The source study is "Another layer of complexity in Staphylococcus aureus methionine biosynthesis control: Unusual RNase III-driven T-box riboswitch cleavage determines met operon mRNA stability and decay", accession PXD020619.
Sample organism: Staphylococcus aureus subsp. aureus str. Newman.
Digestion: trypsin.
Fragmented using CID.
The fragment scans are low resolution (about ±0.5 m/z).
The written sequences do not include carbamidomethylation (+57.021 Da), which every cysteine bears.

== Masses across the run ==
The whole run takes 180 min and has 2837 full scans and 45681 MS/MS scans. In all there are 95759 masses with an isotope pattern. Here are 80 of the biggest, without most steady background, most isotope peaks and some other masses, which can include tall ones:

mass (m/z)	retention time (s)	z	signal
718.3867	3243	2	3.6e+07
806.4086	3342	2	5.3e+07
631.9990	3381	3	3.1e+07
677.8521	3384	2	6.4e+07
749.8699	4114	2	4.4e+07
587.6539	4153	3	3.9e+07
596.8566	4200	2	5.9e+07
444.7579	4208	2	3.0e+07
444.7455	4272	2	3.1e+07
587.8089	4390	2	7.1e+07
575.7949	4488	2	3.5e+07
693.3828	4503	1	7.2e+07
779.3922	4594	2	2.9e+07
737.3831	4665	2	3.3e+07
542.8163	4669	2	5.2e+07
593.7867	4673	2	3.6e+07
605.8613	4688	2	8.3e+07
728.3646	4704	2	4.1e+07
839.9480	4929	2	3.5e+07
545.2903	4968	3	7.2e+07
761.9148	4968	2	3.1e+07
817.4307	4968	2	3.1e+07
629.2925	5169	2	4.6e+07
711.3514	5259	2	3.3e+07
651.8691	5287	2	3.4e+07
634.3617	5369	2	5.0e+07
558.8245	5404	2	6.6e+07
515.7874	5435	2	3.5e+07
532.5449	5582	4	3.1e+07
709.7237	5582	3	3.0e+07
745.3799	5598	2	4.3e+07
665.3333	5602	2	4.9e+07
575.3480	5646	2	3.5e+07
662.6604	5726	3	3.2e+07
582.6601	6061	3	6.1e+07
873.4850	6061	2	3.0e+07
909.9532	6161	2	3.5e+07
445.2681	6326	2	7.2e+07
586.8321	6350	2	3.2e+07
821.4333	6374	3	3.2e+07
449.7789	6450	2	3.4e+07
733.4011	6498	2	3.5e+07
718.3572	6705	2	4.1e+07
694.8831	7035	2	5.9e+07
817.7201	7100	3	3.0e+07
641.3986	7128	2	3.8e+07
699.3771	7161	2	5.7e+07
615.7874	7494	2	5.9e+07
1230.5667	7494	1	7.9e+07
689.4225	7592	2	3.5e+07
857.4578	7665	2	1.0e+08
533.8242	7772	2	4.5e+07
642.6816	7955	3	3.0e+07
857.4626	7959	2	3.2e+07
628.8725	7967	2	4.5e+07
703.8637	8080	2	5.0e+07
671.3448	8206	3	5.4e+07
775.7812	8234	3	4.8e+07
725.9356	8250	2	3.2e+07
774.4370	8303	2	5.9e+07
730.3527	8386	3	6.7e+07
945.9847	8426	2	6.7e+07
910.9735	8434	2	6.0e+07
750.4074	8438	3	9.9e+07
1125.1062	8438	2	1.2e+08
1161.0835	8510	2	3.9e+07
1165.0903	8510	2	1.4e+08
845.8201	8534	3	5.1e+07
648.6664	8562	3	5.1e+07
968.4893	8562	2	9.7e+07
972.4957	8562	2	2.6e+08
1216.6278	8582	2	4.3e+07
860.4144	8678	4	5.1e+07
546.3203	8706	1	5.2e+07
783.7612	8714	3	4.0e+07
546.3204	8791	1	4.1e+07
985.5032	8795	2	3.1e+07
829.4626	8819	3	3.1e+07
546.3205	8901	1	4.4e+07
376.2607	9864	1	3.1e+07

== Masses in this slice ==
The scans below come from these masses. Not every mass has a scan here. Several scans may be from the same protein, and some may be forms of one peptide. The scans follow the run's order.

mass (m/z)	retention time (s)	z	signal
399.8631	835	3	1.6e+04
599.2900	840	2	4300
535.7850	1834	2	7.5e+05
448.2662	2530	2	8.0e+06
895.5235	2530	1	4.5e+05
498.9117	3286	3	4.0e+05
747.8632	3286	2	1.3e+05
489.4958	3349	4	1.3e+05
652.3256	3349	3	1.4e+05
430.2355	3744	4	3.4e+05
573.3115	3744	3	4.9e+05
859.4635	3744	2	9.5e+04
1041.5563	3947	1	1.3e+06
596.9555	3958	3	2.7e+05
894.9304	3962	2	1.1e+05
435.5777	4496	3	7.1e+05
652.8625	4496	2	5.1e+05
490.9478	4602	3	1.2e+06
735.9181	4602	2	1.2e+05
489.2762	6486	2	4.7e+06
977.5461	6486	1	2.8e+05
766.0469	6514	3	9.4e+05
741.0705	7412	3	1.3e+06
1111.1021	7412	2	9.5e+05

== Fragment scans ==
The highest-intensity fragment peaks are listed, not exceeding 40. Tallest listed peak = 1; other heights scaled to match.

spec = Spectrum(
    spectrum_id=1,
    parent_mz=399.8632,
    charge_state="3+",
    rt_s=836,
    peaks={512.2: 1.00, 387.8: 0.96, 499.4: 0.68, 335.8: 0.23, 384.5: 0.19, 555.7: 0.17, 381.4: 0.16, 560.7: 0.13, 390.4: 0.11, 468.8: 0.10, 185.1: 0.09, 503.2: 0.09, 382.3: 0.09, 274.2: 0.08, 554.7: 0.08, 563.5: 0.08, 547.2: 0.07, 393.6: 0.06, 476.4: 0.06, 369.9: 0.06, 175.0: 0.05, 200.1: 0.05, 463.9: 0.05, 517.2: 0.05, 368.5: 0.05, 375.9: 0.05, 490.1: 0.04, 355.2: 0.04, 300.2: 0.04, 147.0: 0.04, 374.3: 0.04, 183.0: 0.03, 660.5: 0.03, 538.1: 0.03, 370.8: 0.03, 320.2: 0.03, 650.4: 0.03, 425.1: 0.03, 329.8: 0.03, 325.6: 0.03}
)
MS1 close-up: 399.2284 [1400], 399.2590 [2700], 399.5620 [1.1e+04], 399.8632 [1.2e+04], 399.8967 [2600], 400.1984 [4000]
Proposed peptide: SSSSLHHGYSK[+8.0142]
ID confidence: 99%
Other contenders: none
Annotation:
| m/z | ion |
|---|---|
| 468.8 | y8 2+ |
| 512.2 | y9 2+ |
| 555.7 | y10 2+ |
| 175.0 | b2 |
| 503.2 | y9-H2O 2+ |
| 147.0 | a2 |

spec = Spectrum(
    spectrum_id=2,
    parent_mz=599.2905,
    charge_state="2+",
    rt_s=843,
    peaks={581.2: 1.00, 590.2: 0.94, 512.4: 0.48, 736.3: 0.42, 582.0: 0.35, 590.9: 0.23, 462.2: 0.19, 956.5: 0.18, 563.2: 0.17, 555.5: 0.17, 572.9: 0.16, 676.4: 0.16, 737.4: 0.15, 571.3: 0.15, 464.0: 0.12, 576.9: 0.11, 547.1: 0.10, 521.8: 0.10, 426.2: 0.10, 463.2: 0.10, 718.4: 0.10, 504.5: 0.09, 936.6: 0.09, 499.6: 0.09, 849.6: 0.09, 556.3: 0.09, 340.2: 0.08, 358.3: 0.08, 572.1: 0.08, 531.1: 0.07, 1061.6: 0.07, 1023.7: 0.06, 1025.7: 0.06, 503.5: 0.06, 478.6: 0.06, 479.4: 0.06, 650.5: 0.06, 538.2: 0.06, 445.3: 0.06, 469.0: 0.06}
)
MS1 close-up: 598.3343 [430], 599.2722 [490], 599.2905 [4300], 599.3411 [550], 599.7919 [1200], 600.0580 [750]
Proposed peptide: SSSSLHHGYSK[+8.0142]
ID confidence: 99%
Other contenders: none
Annotation:
| m/z | ion |
|---|---|
| 736.3 | y6 |
| 936.6 | y8 |
| 469.0 | y8 2+ |
| 512.4 | y9 2+ |
| 956.5 | b9 |
| 581.2 | b6-H2O |
| 571.3 | a6 |
| 462.2 | y4 or b5 |
| 718.4 | b7-H2O or y6-H2O |
| 590.2 | prec-H2O 2+ |
| 737.4 | y6 isotope |

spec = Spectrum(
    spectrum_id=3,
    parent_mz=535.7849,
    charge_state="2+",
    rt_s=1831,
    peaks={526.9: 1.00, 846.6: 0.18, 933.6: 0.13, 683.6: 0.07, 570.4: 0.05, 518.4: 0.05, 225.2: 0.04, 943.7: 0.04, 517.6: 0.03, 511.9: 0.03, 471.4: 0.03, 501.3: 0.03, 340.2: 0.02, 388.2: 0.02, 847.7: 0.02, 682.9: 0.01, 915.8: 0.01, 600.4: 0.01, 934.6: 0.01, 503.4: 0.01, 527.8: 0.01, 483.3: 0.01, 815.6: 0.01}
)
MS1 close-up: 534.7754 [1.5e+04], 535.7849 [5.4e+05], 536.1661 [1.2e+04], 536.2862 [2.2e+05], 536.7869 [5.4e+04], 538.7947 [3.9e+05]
Proposed peptide: HSYLVNTAR[+10.0083]
ID confidence: 99%
Other contenders: none
Annotation:
| m/z | ion |
|---|---|
| 471.4 | y4 |
| 570.4 | y5 |
| 683.6 | y6 |
| 846.6 | y7 |
| 933.6 | y8 |
| 225.2 | b2 |
| 388.2 | b3 |
| 501.3 | b4 |
| 600.4 | b5 |
| 340.2 | y3-NH3 |
| 483.3 | b4-H2O |
| 526.9 | prec-H2O 2+ |
| 847.7 | y7 isotope |
| 934.6 | y8 isotope |

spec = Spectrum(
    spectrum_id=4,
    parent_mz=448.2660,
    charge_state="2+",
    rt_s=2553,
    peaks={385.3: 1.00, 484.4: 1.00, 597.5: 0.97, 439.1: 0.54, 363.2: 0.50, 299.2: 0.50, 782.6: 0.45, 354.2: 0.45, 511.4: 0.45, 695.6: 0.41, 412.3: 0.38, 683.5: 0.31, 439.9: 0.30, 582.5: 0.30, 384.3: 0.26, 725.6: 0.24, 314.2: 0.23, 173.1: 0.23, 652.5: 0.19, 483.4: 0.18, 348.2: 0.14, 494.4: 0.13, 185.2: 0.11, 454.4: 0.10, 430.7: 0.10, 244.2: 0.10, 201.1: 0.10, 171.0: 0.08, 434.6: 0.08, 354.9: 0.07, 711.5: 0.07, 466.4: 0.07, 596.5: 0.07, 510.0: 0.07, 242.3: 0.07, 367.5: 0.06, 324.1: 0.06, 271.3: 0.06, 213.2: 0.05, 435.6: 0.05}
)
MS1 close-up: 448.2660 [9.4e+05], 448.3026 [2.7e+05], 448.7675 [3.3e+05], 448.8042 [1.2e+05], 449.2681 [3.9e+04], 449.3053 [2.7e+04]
Proposed peptide: IGQLVAER[+10.0083]
ID confidence: 99%
Other contenders: none
Annotation:
| m/z | ion |
|---|---|
| 185.2 | y1 |
| 314.2 | y2 |
| 385.3 | y3 |
| 484.4 | y4 |
| 597.5 | y5 |
| 725.6 | y6 |
| 363.2 | y6 2+ |
| 782.6 | y7 |
| 299.2 | b3 |
| 412.3 | b4 |
| 511.4 | b5 |
| 582.5 | b6 |
| 711.5 | b7 |
| 466.4 | y4-H2O |
| 494.4 | b5-NH3 |
| 271.3 | a3 |
| 384.3 | a4 |
| 483.4 | a5 |
| 439.1 | prec-H2O 2+ |

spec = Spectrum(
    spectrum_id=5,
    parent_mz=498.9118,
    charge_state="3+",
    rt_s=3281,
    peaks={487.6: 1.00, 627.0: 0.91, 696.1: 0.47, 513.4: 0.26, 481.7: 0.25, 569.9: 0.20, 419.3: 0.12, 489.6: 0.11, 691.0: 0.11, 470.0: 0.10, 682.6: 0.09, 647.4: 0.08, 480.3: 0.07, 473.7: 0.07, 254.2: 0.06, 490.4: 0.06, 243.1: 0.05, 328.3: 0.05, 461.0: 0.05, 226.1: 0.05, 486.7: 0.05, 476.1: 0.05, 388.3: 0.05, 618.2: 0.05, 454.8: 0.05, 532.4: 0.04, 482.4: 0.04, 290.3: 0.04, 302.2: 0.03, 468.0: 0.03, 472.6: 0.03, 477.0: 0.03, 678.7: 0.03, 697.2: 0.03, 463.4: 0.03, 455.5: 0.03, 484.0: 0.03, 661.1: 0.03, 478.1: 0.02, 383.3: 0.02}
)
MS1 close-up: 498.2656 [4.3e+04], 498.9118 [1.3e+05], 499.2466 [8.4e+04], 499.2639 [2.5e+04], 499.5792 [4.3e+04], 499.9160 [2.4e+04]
Proposed peptide: NQNISYKDLEDR
ID confidence: 99%
Other contenders: none
Annotation:
| m/z | ion |
|---|---|
| 290.3 | y2 |
| 419.3 | y3 |
| 532.4 | y4 |
| 647.4 | y5 |
| 388.3 | y6 2+ |
| 470.0 | y7 2+ |
| 513.4 | y8 2+ |
| 569.9 | y9 2+ |
| 627.0 | y10 2+ |
| 691.0 | y11 2+ |
| 243.1 | b2 |
| 482.4 | b8 2+ |

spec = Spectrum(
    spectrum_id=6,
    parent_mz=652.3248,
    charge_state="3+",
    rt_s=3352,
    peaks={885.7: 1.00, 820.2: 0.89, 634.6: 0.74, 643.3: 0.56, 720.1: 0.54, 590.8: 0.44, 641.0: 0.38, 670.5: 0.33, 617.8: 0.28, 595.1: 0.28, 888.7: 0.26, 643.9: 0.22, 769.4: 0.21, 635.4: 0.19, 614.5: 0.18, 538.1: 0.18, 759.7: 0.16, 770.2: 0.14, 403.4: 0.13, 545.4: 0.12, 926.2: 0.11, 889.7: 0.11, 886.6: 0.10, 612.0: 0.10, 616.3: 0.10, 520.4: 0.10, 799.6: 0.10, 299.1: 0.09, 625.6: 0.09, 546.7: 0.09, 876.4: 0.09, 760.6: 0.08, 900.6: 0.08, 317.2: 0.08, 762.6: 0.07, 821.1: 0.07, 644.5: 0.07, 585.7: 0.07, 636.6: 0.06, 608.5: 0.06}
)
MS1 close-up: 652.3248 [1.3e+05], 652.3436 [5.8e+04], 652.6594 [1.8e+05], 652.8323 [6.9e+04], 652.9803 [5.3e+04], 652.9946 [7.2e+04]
Proposed peptide: NAMTVHYSGMTLEAQK[+8.0142]R[+10.0083]
ID confidence: 90%
Other contenders: none
Annotation:
| m/z | ion |
|---|---|
| 520.4 | y4 |
| 762.6 | y6 |
| 720.1 | y12 2+ |
| 769.4 | y13 2+ |
| 820.2 | y14 2+ |
| 885.7 | y15 2+ |
| 590.8 | y15 3+ |
| 614.5 | y16 3+ |
| 317.2 | b3 |
| 546.7 | b10 2+ |
| 299.1 | b3-H2O |

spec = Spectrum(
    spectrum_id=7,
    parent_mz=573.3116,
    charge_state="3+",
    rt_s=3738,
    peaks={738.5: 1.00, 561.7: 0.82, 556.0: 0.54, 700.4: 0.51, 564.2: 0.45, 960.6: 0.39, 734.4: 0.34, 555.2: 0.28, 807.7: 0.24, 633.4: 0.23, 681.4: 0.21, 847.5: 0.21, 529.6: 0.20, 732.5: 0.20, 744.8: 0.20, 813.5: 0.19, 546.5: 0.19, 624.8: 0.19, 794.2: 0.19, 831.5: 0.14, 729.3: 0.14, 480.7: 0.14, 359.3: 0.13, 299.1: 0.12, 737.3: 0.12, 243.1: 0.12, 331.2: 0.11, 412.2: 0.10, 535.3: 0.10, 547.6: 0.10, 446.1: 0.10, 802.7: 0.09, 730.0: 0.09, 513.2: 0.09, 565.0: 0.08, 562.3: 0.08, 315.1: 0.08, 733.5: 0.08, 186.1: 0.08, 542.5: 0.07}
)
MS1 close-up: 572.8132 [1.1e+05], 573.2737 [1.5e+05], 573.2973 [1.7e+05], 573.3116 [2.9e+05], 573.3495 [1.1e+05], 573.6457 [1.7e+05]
Proposed peptide: NQNISYK[+8.0142]DLEDK[+8.0142]VK[+8.0142]
ID confidence: 75%
Other contenders: none
Annotation:
| m/z | ion |
|---|---|
| 624.8 | y10 2+ |
| 681.4 | y11 2+ |
| 738.5 | y12 2+ |
| 802.7 | y13 2+ |
| 243.1 | b2 |

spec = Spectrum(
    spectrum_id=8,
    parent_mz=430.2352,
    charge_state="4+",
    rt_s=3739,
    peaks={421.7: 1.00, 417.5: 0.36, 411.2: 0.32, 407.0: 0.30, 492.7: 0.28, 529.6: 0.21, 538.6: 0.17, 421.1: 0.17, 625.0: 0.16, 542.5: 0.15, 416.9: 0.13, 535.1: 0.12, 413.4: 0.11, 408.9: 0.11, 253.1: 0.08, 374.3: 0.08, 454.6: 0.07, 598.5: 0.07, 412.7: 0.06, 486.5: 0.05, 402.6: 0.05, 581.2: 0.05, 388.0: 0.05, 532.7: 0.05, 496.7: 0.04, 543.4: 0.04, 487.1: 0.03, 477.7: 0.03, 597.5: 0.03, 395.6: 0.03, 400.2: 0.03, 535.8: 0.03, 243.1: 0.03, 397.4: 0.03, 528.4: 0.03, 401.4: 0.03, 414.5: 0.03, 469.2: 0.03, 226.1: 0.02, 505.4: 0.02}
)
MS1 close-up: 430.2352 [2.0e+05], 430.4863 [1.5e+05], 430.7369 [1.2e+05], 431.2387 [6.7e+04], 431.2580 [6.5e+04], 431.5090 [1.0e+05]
Proposed peptide: NQNISYK[+8.0142]DLEDK[+8.0142]VK[+8.0142]
ID confidence: 99%
Other contenders: none
Annotation:
| m/z | ion |
|---|---|
| 505.4 | y4 |
| 253.1 | y4 2+ |
| 625.0 | y10 2+ |
| 492.7 | y12 3+ |
| 243.1 | b2 |
| 226.1 | b2-NH3 |

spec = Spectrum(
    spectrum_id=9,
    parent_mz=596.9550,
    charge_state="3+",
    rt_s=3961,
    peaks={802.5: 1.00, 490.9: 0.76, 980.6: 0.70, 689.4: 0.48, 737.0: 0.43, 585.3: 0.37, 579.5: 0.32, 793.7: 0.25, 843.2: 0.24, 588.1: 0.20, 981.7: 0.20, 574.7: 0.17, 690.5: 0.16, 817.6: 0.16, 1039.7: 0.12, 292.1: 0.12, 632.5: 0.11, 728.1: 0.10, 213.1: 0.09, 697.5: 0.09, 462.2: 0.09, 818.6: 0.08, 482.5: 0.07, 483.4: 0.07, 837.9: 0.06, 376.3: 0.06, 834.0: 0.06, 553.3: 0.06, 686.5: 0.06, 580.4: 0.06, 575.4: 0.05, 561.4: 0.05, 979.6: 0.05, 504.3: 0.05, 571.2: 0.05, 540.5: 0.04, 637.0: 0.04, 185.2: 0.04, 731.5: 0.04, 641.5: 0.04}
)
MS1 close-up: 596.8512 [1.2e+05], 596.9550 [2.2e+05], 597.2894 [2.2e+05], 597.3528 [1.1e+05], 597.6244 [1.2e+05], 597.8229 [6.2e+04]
Compared with scan 6, this peptide measures about 166.11 Da lighter. Moved by the same mass, divided by the ion's charge: scan 6's y12 2+ to 637.0 (y11 2+ here), y13 2+ to 686.5 (y12 2+ here), y14 2+ to 737.0 (y13 2+ here), y15 2+ to 802.5 (y14 2+ here).
Proposed peptide: NAMTVHYSGMTLEAQK[+8.0142]
ID confidence: 99%
Other contenders: none
Annotation:
| m/z | ion |
|---|---|
| 697.5 | y6 |
| 637.0 | y11 2+ |
| 686.5 | y12 2+ |
| 737.0 | y13 2+ |
| 802.5 | y14 2+ |
| 837.9 | y15 2+ |
| 817.6 | b7 |
| 579.5 | y5-NH3 |
| 728.1 | y13-H2O 2+ |
| 793.7 | y14-H2O 2+ |
| 580.4 | y5-NH3 isotope |
| 818.6 | b7 isotope |

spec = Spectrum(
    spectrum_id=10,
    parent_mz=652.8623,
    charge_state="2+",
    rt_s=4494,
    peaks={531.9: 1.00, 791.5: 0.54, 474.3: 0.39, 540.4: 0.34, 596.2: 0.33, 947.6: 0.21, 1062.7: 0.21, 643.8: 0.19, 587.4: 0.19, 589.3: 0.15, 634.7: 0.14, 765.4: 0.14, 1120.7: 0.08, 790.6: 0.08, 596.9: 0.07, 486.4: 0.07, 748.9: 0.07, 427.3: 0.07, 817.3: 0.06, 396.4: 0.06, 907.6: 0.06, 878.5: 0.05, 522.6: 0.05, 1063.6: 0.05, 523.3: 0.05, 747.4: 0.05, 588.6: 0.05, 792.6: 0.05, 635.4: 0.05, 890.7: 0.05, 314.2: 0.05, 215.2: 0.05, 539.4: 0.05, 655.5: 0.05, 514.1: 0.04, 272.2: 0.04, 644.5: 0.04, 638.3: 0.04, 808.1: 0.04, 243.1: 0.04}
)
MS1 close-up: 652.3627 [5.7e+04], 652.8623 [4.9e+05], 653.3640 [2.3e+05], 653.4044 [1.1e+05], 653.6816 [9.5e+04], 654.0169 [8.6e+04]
Proposed peptide: IEDGVK[+8.0142]DILER[+10.0083]
ID confidence: 99%
Other contenders: none
Annotation:
| m/z | ion |
|---|---|
| 314.2 | y2 |
| 427.3 | y3 |
| 540.4 | y4 |
| 655.5 | y5 |
| 791.5 | y6 |
| 396.4 | y6 2+ |
| 890.7 | y7 |
| 947.6 | y8 |
| 474.3 | y8 2+ |
| 1062.7 | y9 |
| 531.9 | y9 2+ |
| 596.2 | y10 2+ |
| 243.1 | b2 |
| 765.4 | b7 |
| 878.5 | b8 |
| 1120.7 | b10 |
| 638.3 | y5-NH3 |
| 587.4 | y10-H2O 2+ |
| 747.4 | b7-H2O |
| 215.2 | a2 |
| 486.4 | a5 |
| 643.8 | prec-H2O 2+ |
| 792.6 | y6 isotope |
| 1063.6 | y9 isotope |

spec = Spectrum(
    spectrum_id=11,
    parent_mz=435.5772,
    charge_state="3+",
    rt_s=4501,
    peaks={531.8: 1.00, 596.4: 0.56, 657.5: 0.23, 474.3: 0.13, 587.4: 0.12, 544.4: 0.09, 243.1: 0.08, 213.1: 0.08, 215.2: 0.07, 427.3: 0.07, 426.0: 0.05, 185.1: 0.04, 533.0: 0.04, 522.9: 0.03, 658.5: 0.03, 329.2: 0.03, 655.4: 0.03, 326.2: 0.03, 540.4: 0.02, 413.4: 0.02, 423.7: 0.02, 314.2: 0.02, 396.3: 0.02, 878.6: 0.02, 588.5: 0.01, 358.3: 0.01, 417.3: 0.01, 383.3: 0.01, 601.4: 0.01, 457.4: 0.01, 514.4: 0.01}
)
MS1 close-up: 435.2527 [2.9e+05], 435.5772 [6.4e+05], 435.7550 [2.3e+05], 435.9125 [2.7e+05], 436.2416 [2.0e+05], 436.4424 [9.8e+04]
Same neutral mass as scan 10, in a different charge state and at about the same time. Shared peaks include that scan's b2, b8, y3, y4, y5, y8 2+, y9 2+ and y10 2+.
Proposed peptide: IEDGVK[+8.0142]DILER[+10.0083]
ID confidence: 99%
Other contenders: none
Annotation:
| m/z | ion |
|---|---|
| 185.1 | y1 |
| 427.3 | y3 |
| 540.4 | y4 |
| 655.4 | y5 |
| 474.3 | y8 2+ |
| 531.8 | y9 2+ |
| 596.4 | y10 2+ |
| 243.1 | b2 |
| 514.4 | b5 |
| 878.6 | b8 |
| 522.9 | y9-H2O 2+ |
| 587.4 | y10-H2O 2+ |
| 215.2 | a2 |

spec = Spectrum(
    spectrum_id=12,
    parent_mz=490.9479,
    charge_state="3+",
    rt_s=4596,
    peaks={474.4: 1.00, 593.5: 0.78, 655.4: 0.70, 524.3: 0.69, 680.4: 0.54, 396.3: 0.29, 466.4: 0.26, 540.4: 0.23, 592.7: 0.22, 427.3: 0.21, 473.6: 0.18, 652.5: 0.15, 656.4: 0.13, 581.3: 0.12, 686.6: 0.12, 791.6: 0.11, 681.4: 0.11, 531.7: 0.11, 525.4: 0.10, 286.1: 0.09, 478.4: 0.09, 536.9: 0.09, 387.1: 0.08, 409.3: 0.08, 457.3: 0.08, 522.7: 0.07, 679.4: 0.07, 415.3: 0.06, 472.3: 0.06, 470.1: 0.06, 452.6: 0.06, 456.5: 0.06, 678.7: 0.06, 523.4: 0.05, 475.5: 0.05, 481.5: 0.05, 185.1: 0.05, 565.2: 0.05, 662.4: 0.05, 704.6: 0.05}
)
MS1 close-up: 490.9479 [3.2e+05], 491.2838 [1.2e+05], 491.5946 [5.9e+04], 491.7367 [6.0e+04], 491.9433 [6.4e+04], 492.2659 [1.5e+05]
Compared with scan 10, this peptide measures about 166.11 Da heavier. Recurring here: scan 10's y3, y4, y5, y6, y6 2+, y8 2+ and y9 2+.
Proposed peptide: R[+10.0083]IEDGVK[+8.0142]DILER[+10.0083]
ID confidence: 99%
Other contenders: none
Annotation:
| m/z | ion |
|---|---|
| 185.1 | y1 |
| 427.3 | y3 |
| 540.4 | y4 |
| 655.4 | y5 |
| 791.6 | y6 |
| 396.3 | y6 2+ |
| 474.4 | y8 2+ |
| 531.7 | y9 2+ |
| 524.3 | b4 |
| 581.3 | b5 |
| 680.4 | b6 |
| 466.4 | b8 2+ |
| 662.4 | b6-H2O |
| 457.3 | b8-H2O 2+ |
| 525.4 | b4 isotope |
| 656.4 | y5 isotope |
| 681.4 | b6 isotope |

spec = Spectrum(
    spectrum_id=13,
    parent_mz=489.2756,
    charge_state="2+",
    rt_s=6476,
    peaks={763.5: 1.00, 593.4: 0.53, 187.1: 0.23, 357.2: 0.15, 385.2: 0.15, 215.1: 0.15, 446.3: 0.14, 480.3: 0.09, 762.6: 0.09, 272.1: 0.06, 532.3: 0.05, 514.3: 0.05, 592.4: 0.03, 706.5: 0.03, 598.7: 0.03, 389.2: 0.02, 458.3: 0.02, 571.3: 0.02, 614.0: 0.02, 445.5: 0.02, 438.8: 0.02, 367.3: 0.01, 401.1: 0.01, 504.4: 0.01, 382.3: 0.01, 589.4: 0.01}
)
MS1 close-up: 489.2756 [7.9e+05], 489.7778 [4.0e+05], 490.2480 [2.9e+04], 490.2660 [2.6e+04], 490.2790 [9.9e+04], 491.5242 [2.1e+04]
Proposed peptide: TIGIFGFGR[+10.0083]
ID confidence: 99%
Other contenders: none
Annotation:
| m/z | ion |
|---|---|
| 389.2 | y3 |
| 446.3 | y4 |
| 593.4 | y5 |
| 706.5 | y6 |
| 763.5 | y7 |
| 215.1 | b2 |
| 272.1 | b3 |
| 385.2 | b4 |
| 532.3 | b5 |
| 589.4 | b6 |
| 367.3 | b4-H2O |
| 514.3 | b5-H2O |
| 571.3 | b6-H2O |
| 187.1 | a2 |
| 357.2 | a4 |
| 480.3 | prec-H2O 2+ |

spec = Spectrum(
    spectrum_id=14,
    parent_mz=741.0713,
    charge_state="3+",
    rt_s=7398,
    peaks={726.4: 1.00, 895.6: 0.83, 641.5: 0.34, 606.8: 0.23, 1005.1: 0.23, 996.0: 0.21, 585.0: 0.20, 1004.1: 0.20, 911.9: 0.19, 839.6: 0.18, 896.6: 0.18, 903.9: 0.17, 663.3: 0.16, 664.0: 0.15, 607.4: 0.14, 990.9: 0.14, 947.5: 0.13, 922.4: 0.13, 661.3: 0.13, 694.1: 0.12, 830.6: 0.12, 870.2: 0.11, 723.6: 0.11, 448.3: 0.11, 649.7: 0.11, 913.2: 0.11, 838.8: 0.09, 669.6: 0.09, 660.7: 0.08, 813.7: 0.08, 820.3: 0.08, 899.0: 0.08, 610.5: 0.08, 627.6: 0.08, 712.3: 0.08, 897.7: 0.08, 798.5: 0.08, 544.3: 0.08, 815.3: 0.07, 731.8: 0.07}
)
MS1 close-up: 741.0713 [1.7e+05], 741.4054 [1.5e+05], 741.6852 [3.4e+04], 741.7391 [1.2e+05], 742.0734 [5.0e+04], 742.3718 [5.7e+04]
Proposed peptide: IVALFPEAVEGQENQLLNTK[+8.0142]
ID confidence: 60%
Other contenders: none
Annotation:
| m/z | ion |
|---|---|
| 726.4 | y13 2+ |
| 839.6 | y15 2+ |
| 913.2 | y16 2+ |
| 1005.1 | y18 2+ |
| 544.3 | b5 |
| 813.7 | b15 2+ |
| 870.2 | b16 2+ |
| 922.4 | b9-H2O |
| 641.5 | y11 2+ or b6 |

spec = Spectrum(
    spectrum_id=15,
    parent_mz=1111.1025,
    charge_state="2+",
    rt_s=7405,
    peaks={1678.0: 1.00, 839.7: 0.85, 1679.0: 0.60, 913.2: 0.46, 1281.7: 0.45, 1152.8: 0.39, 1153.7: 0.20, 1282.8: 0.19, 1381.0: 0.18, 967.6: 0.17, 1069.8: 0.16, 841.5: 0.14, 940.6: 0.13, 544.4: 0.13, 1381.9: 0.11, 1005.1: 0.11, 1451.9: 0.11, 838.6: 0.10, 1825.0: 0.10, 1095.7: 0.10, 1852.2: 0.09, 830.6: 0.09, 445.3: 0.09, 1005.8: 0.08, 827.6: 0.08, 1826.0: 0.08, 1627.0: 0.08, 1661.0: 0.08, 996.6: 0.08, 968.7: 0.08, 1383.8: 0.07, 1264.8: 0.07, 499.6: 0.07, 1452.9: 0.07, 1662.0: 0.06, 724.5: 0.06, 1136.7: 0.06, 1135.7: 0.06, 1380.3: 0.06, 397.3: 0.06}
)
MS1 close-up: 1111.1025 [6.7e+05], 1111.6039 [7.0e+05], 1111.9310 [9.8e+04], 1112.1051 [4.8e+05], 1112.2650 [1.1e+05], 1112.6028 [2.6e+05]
Proposed peptide: IVALFPEAVEGQENQLLNTK[+8.0142]
ID confidence: 99%
Other contenders: none
Annotation:
| m/z | ion |
|---|---|
| 724.5 | y6 |
| 838.6 | y7 |
| 967.6 | y8 |
| 1095.7 | y9 |
| 1152.8 | y10 |
| 1281.7 | y11 |
| 1381.0 | y12 |
| 1451.9 | y13 |
| 1678.0 | y15 |
| 839.7 | y15 2+ |
| 1825.0 | y16 |
| 913.2 | y16 2+ |
| 1005.1 | y18 2+ |
| 397.3 | b4 |
| 544.4 | b5 |
| 841.5 | b8 |
| 940.6 | b9 |
| 1069.8 | b10 |
| 1383.8 | b13 |
| 1852.2 | b17 |
| 1135.7 | y10-NH3 |
| 1264.8 | y11-NH3 |
| 1661.0 | y15-NH3 |
| 830.6 | y15-H2O 2+ |
| 968.7 | y8 isotope |
| 1153.7 | y10 isotope |
| 1282.8 | y11 isotope |
| 1381.9 | y12 isotope |
| 1452.9 | y13 isotope |
| 1662.0 | y15-NH3 isotope |
| 1679.0 | y15 isotope |
| 1826.0 | y16 isotope |

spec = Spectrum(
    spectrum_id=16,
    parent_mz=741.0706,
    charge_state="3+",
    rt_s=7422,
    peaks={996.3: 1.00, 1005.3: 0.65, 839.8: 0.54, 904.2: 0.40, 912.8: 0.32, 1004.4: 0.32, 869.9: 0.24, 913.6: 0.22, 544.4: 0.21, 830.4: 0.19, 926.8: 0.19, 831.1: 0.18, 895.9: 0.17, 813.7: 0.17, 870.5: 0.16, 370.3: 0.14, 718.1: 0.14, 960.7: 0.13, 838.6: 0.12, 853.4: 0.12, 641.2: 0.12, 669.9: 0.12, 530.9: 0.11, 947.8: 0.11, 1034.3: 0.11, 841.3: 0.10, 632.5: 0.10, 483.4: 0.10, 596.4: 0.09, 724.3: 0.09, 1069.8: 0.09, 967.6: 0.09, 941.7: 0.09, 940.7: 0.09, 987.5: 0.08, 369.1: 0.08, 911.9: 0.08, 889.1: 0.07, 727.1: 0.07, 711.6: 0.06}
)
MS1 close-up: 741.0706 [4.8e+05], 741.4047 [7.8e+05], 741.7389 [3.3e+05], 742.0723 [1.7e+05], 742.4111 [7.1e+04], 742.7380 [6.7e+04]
Same neutral mass as scan 15, in a different charge state and at about the same time. Shared peaks include that scan's b9, b10, y6, y7, y8, y15 2+, y16 2+ and y18 2+.
Proposed peptide: IVALFPEAVEGQENQLLNTK[+8.0142]
ID confidence: 99%
Other contenders: none
Annotation:
| m/z | ion |
|---|---|
| 370.3 | y3 |
| 483.4 | y4 |
| 596.4 | y5 |
| 724.3 | y6 |
| 838.6 | y7 |
| 967.6 | y8 |
| 839.8 | y15 2+ |
| 912.8 | y16 2+ |
| 1005.3 | y18 2+ |
| 544.4 | b5 |
| 940.7 | b9 |
| 1069.8 | b10 |
| 813.7 | b15 2+ |
| 869.9 | b16 2+ |
| 926.8 | b17 2+ |
| 1034.3 | b19 2+ |
| 904.2 | y16-H2O 2+ |
| 996.3 | y18-H2O 2+ |

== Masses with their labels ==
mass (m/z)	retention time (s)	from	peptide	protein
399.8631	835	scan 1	SSSSLHHGYSK[+8.0142]	NWMN_1872 (or a close relative)
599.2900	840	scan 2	SSSSLHHGYSK[+8.0142]	NWMN_1872 (or a close relative)
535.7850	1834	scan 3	HSYLVNTAR[+10.0083]	Formate dehydrogenase (A0A0H3KDH5)
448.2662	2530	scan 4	IGQLVAER[+10.0083]	Formate dehydrogenase (A0A0H3KDH5)
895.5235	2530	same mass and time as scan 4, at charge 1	IGQLVAER[+10.0083]	Formate dehydrogenase (A0A0H3KDH5)
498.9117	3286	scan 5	NQNISYKDLEDR	NWMN_1872
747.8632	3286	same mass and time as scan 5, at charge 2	NQNISYKDLEDR	NWMN_1872
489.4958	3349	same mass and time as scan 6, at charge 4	NAMTVHYSGMTLEAQK[+8.0142]R[+10.0083]	Formate dehydrogenase (A0A0H3KDH5)
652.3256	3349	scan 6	NAMTVHYSGMTLEAQK[+8.0142]R[+10.0083]	Formate dehydrogenase (A0A0H3KDH5)
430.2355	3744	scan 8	NQNISYK[+8.0142]DLEDK[+8.0142]VK[+8.0142]	NWMN_1872
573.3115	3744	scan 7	NQNISYK[+8.0142]DLEDK[+8.0142]VK[+8.0142] (uncertain)	NWMN_1872, if the peptide is right
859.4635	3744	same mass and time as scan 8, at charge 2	NQNISYK[+8.0142]DLEDK[+8.0142]VK[+8.0142]	NWMN_1872
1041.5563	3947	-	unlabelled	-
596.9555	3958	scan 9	NAMTVHYSGMTLEAQK[+8.0142]	Formate dehydrogenase (A0A0H3KDH5)
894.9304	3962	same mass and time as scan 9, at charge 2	NAMTVHYSGMTLEAQK[+8.0142]	Formate dehydrogenase (A0A0H3KDH5)
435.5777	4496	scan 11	IEDGVK[+8.0142]DILER[+10.0083]	Formate dehydrogenase (A0A0H3KDH5)
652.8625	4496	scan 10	IEDGVK[+8.0142]DILER[+10.0083]	Formate dehydrogenase (A0A0H3KDH5)
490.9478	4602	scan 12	R[+10.0083]IEDGVK[+8.0142]DILER[+10.0083]	Formate dehydrogenase (A0A0H3KDH5)
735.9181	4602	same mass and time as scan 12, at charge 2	R[+10.0083]IEDGVK[+8.0142]DILER[+10.0083]	Formate dehydrogenase (A0A0H3KDH5)
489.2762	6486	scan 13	TIGIFGFGR[+10.0083]	Formate dehydrogenase (A0A0H3KDH5)
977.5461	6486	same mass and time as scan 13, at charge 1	TIGIFGFGR[+10.0083]	Formate dehydrogenase (A0A0H3KDH5)
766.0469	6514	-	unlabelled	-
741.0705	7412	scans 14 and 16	IVALFPEAVEGQENQLLNTK[+8.0142]	Formate dehydrogenase (A0A0H3KDH5)
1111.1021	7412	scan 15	IVALFPEAVEGQENQLLNTK[+8.0142]	Formate dehydrogenase (A0A0H3KDH5)

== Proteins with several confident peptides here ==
- Scans 1, 2, 5 and 8: 3 peptides of 65 kDa membrane protein (NWMN_1872, A6QIG2). These scans cover residues 38-48, 73-84 and 184-197 of its 584 residues. 1 of the peptides could also come from a close relative. Scan 7 may belong here too.
- Scans 3, 4, 6, 9, 10, 11, 12, 13, 15 and 16: 8 peptides of Formate dehydrogenase (NWMN_0121, A0A0H3KDH5). These scans cover residues 3-22, 158-174, 236-244 and 287-314 of its 341 residues. Scan 14 may belong here too.